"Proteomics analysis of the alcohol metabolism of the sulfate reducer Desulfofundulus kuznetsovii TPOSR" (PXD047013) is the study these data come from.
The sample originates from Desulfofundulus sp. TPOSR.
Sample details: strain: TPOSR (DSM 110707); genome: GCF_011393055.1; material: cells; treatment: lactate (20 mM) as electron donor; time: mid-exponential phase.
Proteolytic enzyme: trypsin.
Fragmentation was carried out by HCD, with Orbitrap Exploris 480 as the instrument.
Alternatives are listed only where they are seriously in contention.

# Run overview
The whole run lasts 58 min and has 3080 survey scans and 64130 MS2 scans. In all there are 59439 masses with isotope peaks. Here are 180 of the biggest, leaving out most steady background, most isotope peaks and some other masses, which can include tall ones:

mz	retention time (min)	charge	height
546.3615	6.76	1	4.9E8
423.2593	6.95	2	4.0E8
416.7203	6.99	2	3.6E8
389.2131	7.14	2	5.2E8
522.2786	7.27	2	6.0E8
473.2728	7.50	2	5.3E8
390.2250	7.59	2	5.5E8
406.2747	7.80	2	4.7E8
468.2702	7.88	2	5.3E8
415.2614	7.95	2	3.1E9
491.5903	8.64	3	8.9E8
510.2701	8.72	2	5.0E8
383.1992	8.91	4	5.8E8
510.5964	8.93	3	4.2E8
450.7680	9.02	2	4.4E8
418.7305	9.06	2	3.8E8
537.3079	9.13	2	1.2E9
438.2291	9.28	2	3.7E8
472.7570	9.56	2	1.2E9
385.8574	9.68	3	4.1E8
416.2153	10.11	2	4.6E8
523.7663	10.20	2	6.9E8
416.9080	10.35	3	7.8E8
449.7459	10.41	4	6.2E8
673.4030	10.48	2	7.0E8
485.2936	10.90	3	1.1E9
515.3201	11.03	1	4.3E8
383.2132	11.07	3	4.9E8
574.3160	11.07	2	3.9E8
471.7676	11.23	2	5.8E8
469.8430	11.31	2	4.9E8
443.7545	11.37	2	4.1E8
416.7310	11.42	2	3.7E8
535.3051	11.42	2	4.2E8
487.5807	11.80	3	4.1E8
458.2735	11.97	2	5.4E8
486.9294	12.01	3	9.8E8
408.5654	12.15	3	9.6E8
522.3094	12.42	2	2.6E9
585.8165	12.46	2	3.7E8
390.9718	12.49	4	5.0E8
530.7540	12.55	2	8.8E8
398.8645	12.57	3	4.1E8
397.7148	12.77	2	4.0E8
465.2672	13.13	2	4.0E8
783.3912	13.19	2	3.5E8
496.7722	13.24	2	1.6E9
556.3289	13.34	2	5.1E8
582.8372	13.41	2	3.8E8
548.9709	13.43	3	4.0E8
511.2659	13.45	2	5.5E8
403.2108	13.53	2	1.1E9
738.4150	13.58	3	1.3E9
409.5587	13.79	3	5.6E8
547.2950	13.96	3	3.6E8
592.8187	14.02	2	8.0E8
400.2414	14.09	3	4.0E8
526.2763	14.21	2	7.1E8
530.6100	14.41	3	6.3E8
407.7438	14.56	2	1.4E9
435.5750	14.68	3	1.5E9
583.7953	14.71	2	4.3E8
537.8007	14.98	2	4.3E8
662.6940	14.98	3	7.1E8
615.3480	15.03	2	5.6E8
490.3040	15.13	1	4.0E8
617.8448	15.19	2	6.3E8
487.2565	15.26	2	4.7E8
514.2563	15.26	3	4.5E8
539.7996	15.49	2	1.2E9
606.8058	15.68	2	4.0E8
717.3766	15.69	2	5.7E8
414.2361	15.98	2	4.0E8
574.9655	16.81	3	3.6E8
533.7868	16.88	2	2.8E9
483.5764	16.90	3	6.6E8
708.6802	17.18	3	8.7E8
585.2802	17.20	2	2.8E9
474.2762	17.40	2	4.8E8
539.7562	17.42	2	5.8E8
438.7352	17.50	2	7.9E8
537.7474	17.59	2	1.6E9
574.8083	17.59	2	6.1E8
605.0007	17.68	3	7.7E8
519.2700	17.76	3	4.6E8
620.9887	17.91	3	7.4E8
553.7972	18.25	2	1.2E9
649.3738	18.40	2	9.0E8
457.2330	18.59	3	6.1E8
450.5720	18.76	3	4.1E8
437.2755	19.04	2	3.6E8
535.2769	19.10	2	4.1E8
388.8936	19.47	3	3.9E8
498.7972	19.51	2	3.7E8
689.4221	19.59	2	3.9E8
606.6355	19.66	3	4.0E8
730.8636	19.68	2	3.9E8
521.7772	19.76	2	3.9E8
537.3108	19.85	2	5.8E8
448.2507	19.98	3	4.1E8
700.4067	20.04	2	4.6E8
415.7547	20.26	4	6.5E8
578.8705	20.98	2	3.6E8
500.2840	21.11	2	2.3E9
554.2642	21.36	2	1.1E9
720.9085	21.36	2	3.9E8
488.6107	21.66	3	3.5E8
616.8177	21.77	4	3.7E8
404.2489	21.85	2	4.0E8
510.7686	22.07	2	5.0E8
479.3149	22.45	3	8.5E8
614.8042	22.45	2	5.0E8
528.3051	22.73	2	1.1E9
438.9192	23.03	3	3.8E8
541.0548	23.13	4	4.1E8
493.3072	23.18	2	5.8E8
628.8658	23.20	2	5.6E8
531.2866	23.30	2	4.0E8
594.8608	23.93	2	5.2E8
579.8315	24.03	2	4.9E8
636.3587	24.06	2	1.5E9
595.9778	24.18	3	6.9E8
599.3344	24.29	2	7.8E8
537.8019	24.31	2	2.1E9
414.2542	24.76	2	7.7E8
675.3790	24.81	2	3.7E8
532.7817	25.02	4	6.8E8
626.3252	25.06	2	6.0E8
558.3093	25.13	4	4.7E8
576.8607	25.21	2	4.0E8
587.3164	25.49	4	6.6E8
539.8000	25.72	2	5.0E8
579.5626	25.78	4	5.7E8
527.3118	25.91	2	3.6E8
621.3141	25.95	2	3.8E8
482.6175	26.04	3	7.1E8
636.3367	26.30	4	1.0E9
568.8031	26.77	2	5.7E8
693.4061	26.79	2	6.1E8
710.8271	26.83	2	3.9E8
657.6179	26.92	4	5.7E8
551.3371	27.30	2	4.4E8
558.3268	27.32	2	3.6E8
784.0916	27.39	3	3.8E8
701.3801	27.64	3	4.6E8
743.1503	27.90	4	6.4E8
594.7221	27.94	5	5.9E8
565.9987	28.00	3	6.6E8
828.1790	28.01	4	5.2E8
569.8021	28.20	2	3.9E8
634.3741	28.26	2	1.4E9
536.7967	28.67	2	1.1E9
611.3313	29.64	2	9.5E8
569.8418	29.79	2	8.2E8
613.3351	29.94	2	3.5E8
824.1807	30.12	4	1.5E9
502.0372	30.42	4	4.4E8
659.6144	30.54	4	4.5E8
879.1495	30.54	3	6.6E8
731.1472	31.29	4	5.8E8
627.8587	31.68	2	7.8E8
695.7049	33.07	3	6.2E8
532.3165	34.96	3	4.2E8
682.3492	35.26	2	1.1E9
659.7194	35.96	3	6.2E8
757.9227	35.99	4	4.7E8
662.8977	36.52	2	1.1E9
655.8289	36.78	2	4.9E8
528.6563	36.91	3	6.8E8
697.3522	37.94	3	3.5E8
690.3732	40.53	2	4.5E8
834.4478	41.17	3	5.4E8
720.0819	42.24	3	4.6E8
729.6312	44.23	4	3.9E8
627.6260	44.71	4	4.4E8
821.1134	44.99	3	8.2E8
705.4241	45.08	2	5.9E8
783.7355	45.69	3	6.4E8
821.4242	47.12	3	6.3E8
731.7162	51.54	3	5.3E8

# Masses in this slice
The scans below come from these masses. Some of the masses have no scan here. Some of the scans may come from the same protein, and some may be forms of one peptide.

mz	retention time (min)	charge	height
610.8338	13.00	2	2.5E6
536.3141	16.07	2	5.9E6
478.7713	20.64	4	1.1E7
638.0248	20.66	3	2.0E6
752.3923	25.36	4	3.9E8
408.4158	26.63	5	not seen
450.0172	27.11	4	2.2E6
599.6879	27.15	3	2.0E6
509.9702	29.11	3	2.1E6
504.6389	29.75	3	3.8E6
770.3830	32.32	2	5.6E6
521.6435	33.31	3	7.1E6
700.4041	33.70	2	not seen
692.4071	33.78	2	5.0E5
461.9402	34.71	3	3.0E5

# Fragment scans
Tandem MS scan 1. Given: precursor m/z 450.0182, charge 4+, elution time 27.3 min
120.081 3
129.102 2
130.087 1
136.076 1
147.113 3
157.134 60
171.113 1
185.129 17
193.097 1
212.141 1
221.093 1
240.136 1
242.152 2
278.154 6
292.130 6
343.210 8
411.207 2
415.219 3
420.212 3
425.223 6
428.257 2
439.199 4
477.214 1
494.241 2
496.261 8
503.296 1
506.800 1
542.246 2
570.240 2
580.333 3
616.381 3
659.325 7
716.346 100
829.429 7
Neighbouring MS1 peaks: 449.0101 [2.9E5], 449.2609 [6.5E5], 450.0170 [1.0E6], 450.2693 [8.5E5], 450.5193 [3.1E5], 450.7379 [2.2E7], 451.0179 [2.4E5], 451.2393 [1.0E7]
Fragment ions: 343.210 y5++, 506.800 y8++, 580.333 y9++, 120.081 imm. F
Matches:
1. KLPDALFVIDPRKER - about even
Source protein: Small ribosomal subunit protein uS2 (rpsB, A0A1M6B2R9, Desulfofundulus thermosubterraneus), if the peptide is right
Probably co-isolated: ALGYAFMK [z=2] - 147.113 y1+, 185.129 b2+, 242.152 b3+, 278.154 y2+, 425.223 y3+, 496.261 y4+, 659.325 y5+, 716.346 y6+, 829.429 y7+

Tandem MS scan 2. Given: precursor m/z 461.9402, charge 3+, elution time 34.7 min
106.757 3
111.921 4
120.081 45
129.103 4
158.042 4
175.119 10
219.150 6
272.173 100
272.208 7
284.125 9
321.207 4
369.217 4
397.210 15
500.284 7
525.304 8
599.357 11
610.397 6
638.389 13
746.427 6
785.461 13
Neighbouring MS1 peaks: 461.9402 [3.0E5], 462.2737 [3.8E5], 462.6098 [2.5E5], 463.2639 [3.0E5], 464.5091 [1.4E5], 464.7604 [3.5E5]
Fragment ions: 175.119 y1+, 272.173 y2+, 500.284 y4+, 599.357 y5+, 746.427 y6+, 525.304 b5+, 638.389 b6+, 785.461 b7+, 610.397 a6+, 284.125 int PDA, 397.210 int LPDA, 120.081 imm. F
Matches:
1. KLPDALFVIDPR - almost certain
Source protein: Small ribosomal subunit protein uS2 (rpsB, A0A1M6B2R9, Desulfofundulus thermosubterraneus)

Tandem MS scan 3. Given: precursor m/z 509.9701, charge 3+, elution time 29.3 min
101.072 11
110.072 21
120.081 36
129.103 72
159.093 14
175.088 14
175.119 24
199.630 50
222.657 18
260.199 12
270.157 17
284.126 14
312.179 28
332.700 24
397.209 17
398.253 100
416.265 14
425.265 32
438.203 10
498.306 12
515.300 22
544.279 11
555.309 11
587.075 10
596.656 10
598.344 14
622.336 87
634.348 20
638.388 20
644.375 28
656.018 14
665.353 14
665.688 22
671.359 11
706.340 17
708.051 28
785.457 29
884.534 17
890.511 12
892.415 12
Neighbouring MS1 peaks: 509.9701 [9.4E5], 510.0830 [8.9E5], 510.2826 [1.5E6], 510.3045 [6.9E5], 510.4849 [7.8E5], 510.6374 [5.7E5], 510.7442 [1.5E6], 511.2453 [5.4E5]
Fragment ions: 416.265 y3+, 644.375 y5+, 890.511 y7+, 638.388 b6+, 785.457 b7+, 884.534 b8+, 129.103 y1-H2O+, 398.253 y3-H2O+, 120.081 imm. F
Matches:
1. KLPDALFVIDP[+15.9949]RK - less likely
Source protein: Small ribosomal subunit protein uS2 (rpsB, A0A1M6B2R9, Desulfofundulus thermosubterraneus), if the peptide is right

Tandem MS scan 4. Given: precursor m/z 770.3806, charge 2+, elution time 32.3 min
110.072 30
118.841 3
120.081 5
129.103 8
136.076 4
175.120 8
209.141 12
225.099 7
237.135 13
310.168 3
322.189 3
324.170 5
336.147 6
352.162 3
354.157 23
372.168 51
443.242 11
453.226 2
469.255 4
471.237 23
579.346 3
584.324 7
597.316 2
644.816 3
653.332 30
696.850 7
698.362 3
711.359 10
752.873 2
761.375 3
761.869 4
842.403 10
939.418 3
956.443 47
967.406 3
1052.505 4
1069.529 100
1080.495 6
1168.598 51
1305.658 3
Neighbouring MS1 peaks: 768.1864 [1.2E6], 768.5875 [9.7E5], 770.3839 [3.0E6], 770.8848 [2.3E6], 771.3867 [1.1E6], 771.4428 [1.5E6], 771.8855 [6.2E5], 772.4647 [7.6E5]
Fragment ions: 175.120 y1+, 322.189 y2+, 469.255 y3+, 597.316 y4+, 711.359 y5+, 842.403 y6+, 956.443 y7+, 1069.529 y8+, 1168.598 y9+, 1305.658 y10+, 653.332 y10++, 696.850 y11++, 372.168 b3+, 471.237 b4+, 584.324 b5+, 698.362 b6+, 939.418 y7-NH3+, 1052.505 y8-NH3+, 644.816 y10-NH3++, 354.157 b3-H2O+, 453.226 b4-H2O+, 443.242 a4+, 761.375 p-H2O++, 761.869 p-NH3++, 209.141 int HV-CO, 225.099 int SH, 237.135 int HV, 324.170 int SHV, 110.072 imm. H, 120.081 imm. F
Matches:
1. FSHVINMNQFFR - almost certain
Source protein: NADH-quinone oxidoreductase subunit I (SAMN02745219_02984, A0A1M6KW33, Desulfofundulus thermosubterraneus)

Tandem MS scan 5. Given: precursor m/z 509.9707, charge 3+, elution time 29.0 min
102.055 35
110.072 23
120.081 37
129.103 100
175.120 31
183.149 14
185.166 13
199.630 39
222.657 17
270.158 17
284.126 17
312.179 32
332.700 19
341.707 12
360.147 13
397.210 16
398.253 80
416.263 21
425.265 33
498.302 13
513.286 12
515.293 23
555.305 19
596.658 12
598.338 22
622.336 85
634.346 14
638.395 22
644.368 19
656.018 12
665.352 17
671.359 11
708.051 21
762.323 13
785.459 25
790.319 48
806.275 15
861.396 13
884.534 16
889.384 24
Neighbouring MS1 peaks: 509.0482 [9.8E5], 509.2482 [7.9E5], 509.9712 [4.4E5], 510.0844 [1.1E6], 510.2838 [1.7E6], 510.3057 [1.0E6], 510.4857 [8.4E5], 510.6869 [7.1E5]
Fragment ions: none made
Matches: no confident match

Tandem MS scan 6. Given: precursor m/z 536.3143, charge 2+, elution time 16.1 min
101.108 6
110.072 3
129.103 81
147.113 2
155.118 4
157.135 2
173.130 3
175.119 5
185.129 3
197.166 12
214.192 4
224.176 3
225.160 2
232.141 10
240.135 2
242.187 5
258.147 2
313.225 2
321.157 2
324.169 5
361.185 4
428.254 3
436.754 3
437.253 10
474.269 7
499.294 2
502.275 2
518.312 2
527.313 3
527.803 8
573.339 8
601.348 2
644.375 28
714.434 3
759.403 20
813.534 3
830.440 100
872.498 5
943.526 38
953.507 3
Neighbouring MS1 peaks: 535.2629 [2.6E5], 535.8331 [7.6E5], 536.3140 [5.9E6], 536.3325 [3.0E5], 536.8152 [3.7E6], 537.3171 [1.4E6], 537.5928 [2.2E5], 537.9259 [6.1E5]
Fragment ions: 175.119 y1+, 232.141 y2+, 361.185 y3+, 474.269 y4+, 573.339 y5+, 644.375 y6+, 759.403 y7+, 830.440 y8+, 943.526 y9+, 242.187 b2+, 313.225 b3+, 428.254 b4+, 499.294 b5+, 224.176 b2-H2O+, 225.160 b2-NH3+, 101.108 a1+, 214.192 a2+, 527.313 p-H2O++, 527.803 p-NH3++, 157.135 int IA-CO, 185.129 int IA
Matches:
1. KIADAVLEGR - almost certain
Source protein: Small ribosomal subunit protein uS2 (rpsB, A0A1M6B2R9, Desulfofundulus thermosubterraneus)

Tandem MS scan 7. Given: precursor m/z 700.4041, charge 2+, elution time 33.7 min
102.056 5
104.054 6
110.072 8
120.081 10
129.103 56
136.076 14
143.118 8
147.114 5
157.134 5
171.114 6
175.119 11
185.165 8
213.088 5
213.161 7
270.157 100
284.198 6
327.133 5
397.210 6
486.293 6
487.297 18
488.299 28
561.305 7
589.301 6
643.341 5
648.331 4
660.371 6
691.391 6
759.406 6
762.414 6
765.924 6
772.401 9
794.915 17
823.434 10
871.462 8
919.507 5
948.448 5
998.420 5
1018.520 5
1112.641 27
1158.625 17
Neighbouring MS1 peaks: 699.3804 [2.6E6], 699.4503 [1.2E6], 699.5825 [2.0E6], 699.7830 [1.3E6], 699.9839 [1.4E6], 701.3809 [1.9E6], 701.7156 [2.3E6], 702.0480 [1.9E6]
Fragment ions: 175.119 y1+, 762.414 y6+, 1158.625 y10+, 1112.641 b10+, 270.157 y2-H2O+, 691.391 p-H2O++, 120.081 imm. F
Matches:
1. KLPDALFVIDP[+15.9949]R - about even
Source protein: Small ribosomal subunit protein uS2 (rpsB, A0A1M6B2R9, Desulfofundulus thermosubterraneus), if the peptide is right

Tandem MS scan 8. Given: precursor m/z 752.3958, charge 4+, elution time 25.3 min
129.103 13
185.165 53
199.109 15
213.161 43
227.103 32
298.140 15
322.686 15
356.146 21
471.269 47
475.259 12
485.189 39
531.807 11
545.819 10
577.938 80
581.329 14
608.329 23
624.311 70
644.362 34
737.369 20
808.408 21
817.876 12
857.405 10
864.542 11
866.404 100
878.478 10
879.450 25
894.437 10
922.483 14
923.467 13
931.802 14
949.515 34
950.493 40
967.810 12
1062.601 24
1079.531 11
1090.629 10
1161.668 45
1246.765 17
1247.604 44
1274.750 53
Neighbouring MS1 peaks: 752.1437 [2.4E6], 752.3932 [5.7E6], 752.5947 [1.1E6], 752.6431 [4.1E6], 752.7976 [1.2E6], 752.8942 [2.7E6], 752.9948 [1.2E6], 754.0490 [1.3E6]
Fragment ions: 471.269 y5+, 923.467 y18++, 213.161 b2+, 1090.629 b10+, 545.819 b10++, 1161.668 b11+, 1274.750 b12+, 185.165 a2+, 298.140 int APE, 356.146 int EEP
Matches:
1. LVLVDRPAPEALPE[-18.0106]EEPAEAAAERPAGAR - less likely
2. LVLVDRPAPEALPEE[-18.0106]EPAEAAAERPAGAR - less likely
3. LVLVDRPAPEALPEEE[-18.0106]PAEAAAERPAGAR - less likely
4. LVLVDRPAPEALPEEEPAE[-18.0106]AAAERPAGAR - less likely
The site of the modification is ambiguous.
Source protein: NADH-quinone oxidoreductase subunit I (SAMN02745219_02984, A0A1M6KW33, Desulfofundulus thermosubterraneus), if the peptide is right

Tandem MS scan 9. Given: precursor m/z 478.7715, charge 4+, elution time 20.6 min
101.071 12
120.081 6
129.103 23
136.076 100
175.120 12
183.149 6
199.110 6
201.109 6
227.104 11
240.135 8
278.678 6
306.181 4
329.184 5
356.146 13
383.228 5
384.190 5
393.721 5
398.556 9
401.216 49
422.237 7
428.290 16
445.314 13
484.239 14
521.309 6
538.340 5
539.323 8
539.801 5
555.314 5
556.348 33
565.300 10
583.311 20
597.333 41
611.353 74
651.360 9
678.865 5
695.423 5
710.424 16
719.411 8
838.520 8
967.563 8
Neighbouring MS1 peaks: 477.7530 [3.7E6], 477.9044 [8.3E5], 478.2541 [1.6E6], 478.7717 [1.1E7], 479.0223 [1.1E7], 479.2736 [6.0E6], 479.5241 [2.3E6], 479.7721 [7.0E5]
Fragment ions: 175.120 y1+, 401.216 y3+, 201.109 y3++, 611.353 y5+, 306.181 y5++, 710.424 y6+, 838.520 y7+, 967.563 y8+, 597.333 y10++, 398.556 y10+++, 678.865 y11++, 428.290 b4+, 556.348 b5+, 278.678 b5++, 719.411 b6+, 651.360 b11++, 384.190 y3-NH3+, 539.801 y9-H2O++, 538.340 b5-H2O+, 539.323 b5-NH3+, 199.110 int PE-CO, 227.104 int PE, 329.184 int TVQ, 356.146 int PEE, 484.239 int PEEK, 583.311 int PEEKV, 101.071 imm. Q, 136.076 imm. Y
Matches:
1. KVTVQYPEEKVPLPER - almost certain
Source protein: NADH-quinone oxidoreductase subunit I (SAMN02745219_02984, A0A1M6KW33, Desulfofundulus thermosubterraneus)

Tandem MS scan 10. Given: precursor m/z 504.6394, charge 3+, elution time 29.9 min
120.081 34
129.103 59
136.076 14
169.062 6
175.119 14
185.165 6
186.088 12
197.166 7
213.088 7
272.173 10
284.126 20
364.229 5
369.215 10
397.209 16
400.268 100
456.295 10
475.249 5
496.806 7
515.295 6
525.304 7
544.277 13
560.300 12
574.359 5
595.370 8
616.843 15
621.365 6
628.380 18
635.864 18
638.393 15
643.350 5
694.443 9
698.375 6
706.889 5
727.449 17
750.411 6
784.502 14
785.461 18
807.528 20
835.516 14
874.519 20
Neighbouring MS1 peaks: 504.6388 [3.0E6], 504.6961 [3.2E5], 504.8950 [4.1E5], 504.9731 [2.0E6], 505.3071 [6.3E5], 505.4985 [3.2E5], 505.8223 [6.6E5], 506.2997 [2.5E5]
Compared with scan 2, this peptide measures about 128.10 Da heavier. Recurring here: scan 2's b5+, b6+ and b7+. Moved by the same mass: scan 2's y2+ to 400.268 (y3+ here), y4+ to 628.380 (y5+ here), y5+ to 727.449 (y6+ here), y6+ to 874.519 (y7+ here).
Fragment ions: 400.268 y3+, 515.295 y4+, 628.380 y5+, 727.449 y6+, 364.229 y6++, 874.519 y7+, 635.864 y11++, 525.304 b5+, 638.393 b6+, 785.461 b7+, 129.103 y1-H2O+, 621.365 b6-NH3+, 213.088 int PD, 284.126 int PDA, 397.209 int LPDA, 544.277 int PDALF, 643.350 int PDALFV, 120.081 imm. F
Matches:
1. KLPDALFVIDPRK - almost certain
Source protein: Small ribosomal subunit protein uS2 (rpsB, A0A1M6B2R9, Desulfofundulus thermosubterraneus)

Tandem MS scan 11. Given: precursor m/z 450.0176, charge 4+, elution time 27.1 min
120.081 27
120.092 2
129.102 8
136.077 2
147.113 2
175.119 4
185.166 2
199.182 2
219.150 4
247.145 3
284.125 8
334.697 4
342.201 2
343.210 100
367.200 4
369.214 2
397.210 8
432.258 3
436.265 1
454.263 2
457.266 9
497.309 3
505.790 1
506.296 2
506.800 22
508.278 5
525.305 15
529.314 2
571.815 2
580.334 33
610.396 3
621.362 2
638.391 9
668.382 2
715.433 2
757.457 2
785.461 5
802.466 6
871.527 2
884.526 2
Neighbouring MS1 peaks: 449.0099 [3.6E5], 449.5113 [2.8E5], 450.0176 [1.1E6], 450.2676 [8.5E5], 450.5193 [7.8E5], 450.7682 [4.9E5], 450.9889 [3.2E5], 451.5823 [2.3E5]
Compared with scan 10, this peptide measures about 285.14 Da heavier. Recurring here: scan 10's b5+, b6+ and b7+. Shifted by that mass, divided by the ion's charge: that scan's y6++ to 506.800 (y8++ here).
Fragment ions: 175.119 y1+, 432.258 y3+, 343.210 y5++, 457.266 y7++, 506.800 y8++, 580.334 y9++, 454.263 b4+, 525.305 b5+, 638.391 b6+, 785.461 b7+, 884.526 b8+, 668.382 y5-NH3+, 334.697 y5-NH3++, 508.278 b5-NH3+, 621.362 b6-NH3+, 497.309 a5+, 610.396 a6+, 219.150 int FV-CO, 247.145 int FV, 284.125 int PDA, 397.210 int LPDA, 120.081 imm. F
Matches:
1. KLPDALFVIDPRKER - almost certain
Source protein: Small ribosomal subunit protein uS2 (rpsB, A0A1M6B2R9, Desulfofundulus thermosubterraneus)

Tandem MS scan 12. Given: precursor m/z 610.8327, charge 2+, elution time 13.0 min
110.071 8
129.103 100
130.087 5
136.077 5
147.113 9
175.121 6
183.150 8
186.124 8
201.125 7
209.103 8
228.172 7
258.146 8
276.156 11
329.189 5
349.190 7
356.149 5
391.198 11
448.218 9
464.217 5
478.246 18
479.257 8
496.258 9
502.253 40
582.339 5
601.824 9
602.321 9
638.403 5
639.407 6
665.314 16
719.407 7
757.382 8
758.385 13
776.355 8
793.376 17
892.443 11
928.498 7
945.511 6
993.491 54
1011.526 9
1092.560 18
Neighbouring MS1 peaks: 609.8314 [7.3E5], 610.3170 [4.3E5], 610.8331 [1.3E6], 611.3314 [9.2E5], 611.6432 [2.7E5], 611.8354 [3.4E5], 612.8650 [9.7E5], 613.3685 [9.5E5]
Relative to scan 9, this peptide measures about 691.41 Da lighter. The peaks in common include that scan's b6+. Shifted by that mass: that scan's y7+ to 147.113 (y1+ here), y8+ to 276.156 (y2+ here).
Fragment ions: 147.113 y1+, 276.156 y2+, 502.253 y4+, 665.314 y5+, 793.376 y6+, 892.443 y7+, 993.491 y8+, 1092.560 y9+, 228.172 b2+, 719.407 b6+, 945.511 b8+, 129.103 y1-H2O+, 130.087 y1-NH3+, 258.146 y2-H2O+, 776.355 y6-NH3+, 601.824 p-H2O++, 602.321 p-NH3++, 201.125 int VT, 356.149 int PEE, 391.198 int VQY, 136.077 imm. Y
Matches:
1. KVTVQYPEEK - almost certain
Source protein: NADH-quinone oxidoreductase subunit I (SAMN02745219_02984, A0A1M6KW33, Desulfofundulus thermosubterraneus)

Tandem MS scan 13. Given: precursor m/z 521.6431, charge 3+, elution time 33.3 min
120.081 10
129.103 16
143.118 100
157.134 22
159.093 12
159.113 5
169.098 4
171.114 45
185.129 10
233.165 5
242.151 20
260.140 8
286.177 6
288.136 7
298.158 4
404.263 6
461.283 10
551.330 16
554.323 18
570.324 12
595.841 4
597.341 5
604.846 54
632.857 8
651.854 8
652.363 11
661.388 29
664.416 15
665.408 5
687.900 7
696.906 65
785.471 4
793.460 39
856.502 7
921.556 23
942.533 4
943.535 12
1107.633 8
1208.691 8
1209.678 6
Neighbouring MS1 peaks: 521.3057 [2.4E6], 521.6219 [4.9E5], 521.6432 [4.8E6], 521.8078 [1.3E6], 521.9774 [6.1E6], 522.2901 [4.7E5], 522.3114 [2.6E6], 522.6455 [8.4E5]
Fragment ions: 404.263 y3+, 551.330 y4+, 664.416 y5+, 793.460 y6+, 921.556 y7+, 461.283 y7++, 1107.633 y8+, 554.323 y8++, 1208.691 y9+, 604.846 y9++, 661.388 y10++, 696.906 y11++, 171.114 b2+, 242.151 b3+, 129.103 y1-H2O+, 595.841 y9-H2O++, 687.900 y11-H2O++, 143.118 a2+, 157.134 int LA-CO, 185.129 int LA, 260.140 int TW-CO, 286.177 int AIT, 288.136 int TW, 120.081 imm. F, 159.093 imm. W
Matches:
1. GLAITWKELFTRK - almost certain
Source protein: NADH-quinone oxidoreductase subunit I (SAMN02745219_02984, A0A1M6KW33, Desulfofundulus thermosubterraneus)

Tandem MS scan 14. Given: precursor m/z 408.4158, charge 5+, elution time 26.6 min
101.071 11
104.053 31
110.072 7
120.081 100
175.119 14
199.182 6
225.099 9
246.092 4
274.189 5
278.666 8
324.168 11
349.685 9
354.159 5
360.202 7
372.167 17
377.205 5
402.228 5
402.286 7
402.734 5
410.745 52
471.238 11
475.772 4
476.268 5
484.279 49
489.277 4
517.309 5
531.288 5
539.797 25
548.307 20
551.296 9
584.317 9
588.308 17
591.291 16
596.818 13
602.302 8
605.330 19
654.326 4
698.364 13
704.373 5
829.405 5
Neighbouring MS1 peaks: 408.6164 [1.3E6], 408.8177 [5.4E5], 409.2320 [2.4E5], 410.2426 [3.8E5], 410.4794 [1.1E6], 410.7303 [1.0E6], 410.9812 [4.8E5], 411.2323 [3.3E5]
Against scan 4, the neutral mass is about 498.30 Da heavier. The peaks in common include that scan's b3+, b4+, b5+, b6+ and y1+.
Fragment ions: 175.119 y1+, 274.189 y2+, 402.286 y3+, 517.309 y4+, 410.745 y6++, 484.279 y7++, 548.307 y8++, 605.330 y9++, 372.167 b3+, 471.238 b4+, 584.317 b5+, 698.364 b6+, 349.685 b6++, 829.405 b7+, 402.228 y6-NH3++, 539.797 y8-NH3++, 596.818 y9-NH3++, 354.159 b3-H2O+, 225.099 int SH, 246.092 int NM, 324.168 int SHV, 101.071 imm. Q, 104.053 imm. M, 110.072 imm. H, 120.081 imm. F
Matches:
1. FSHVINMNQFFRDKVR - almost certain
Source protein: NADH-quinone oxidoreductase subunit I (SAMN02745219_02984, A0A1M6KW33, Desulfofundulus thermosubterraneus)

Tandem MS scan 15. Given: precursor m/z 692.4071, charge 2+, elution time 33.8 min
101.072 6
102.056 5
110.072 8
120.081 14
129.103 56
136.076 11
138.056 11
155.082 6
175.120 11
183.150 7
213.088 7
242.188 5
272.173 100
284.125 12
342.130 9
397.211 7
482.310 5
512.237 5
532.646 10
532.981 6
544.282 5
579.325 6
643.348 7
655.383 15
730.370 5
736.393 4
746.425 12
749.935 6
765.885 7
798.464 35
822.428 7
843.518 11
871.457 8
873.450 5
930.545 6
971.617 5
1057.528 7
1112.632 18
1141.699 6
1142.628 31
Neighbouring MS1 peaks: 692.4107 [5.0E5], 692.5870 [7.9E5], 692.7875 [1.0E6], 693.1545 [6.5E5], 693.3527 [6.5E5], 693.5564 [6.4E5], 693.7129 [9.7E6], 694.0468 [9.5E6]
Same neutral mass as scan 2, at another charge. Shared peaks include that scan's y1+, y2+ and y6+.
Fragment ions: 175.120 y1+, 272.173 y2+, 746.425 y6+, 930.545 y8+, 1142.628 y10+, 242.188 b2+, 1112.632 b10+, 284.125 int PDA, 397.211 int LPDA, 544.282 int PDALF, 643.348 int PDALFV, 120.081 imm. F
Matches:
1. KLPDALFVIDPR - highly likely
Source protein: Small ribosomal subunit protein uS2 (rpsB, A0A1M6B2R9, Desulfofundulus thermosubterraneus)

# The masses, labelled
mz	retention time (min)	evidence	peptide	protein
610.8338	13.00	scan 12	KVTVQYPEEK	NADH-quinone oxidoreductase subunit I (A0A1M6KW33)
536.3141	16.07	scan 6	KIADAVLEGR	rpsB
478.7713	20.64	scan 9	KVTVQYPEEKVPLPER	NADH-quinone oxidoreductase subunit I (A0A1M6KW33)
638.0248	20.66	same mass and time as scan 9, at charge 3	KVTVQYPEEKVPLPER	NADH-quinone oxidoreductase subunit I (A0A1M6KW33)
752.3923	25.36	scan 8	LVLVDRPAPEALPE[-18.0106]EEPAEAAAERPAGAR (only a guess)	NADH-quinone oxidoreductase subunit I (A0A1M6KW33), if the peptide is right
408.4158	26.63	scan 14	FSHVINMNQFFRDKVR	NADH-quinone oxidoreductase subunit I (A0A1M6KW33)
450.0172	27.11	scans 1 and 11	KLPDALFVIDPRKER	rpsB
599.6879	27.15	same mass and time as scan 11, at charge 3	KLPDALFVIDPRKER	rpsB
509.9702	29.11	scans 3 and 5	KLPDALFVIDP[+15.9949]RK (only a guess)	rpsB, if the peptide is right
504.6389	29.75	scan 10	KLPDALFVIDPRK	rpsB
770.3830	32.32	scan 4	FSHVINMNQFFR	NADH-quinone oxidoreductase subunit I (A0A1M6KW33)
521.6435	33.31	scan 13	GLAITWKELFTRK	NADH-quinone oxidoreductase subunit I (A0A1M6KW33)
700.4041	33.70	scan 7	KLPDALFVIDP[+15.9949]R (only a guess)	rpsB, if the peptide is right
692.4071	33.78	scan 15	KLPDALFVIDPR	rpsB
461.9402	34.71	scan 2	KLPDALFVIDPR	rpsB

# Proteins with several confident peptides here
- Scans 2, 6, 10, 11 and 15: 4 peptides of Small ribosomal subunit protein uS2 (rpsB, A0A1M6B2R9, Desulfofundulus thermosubterraneus). These scans cover residues 156-170 and 216-225 of its 235 residues. Scans 1, 3 and 7 may belong here too.
- Scans 4, 9, 12, 13 and 14: 5 peptides of NADH-quinone oxidoreductase subunit I (SAMN02745219_02984, A0A1M6KW33, Desulfofundulus thermosubterraneus). These scans cover residues 9-36 and 103-118 of its 165 residues. Scan 8 may belong here too.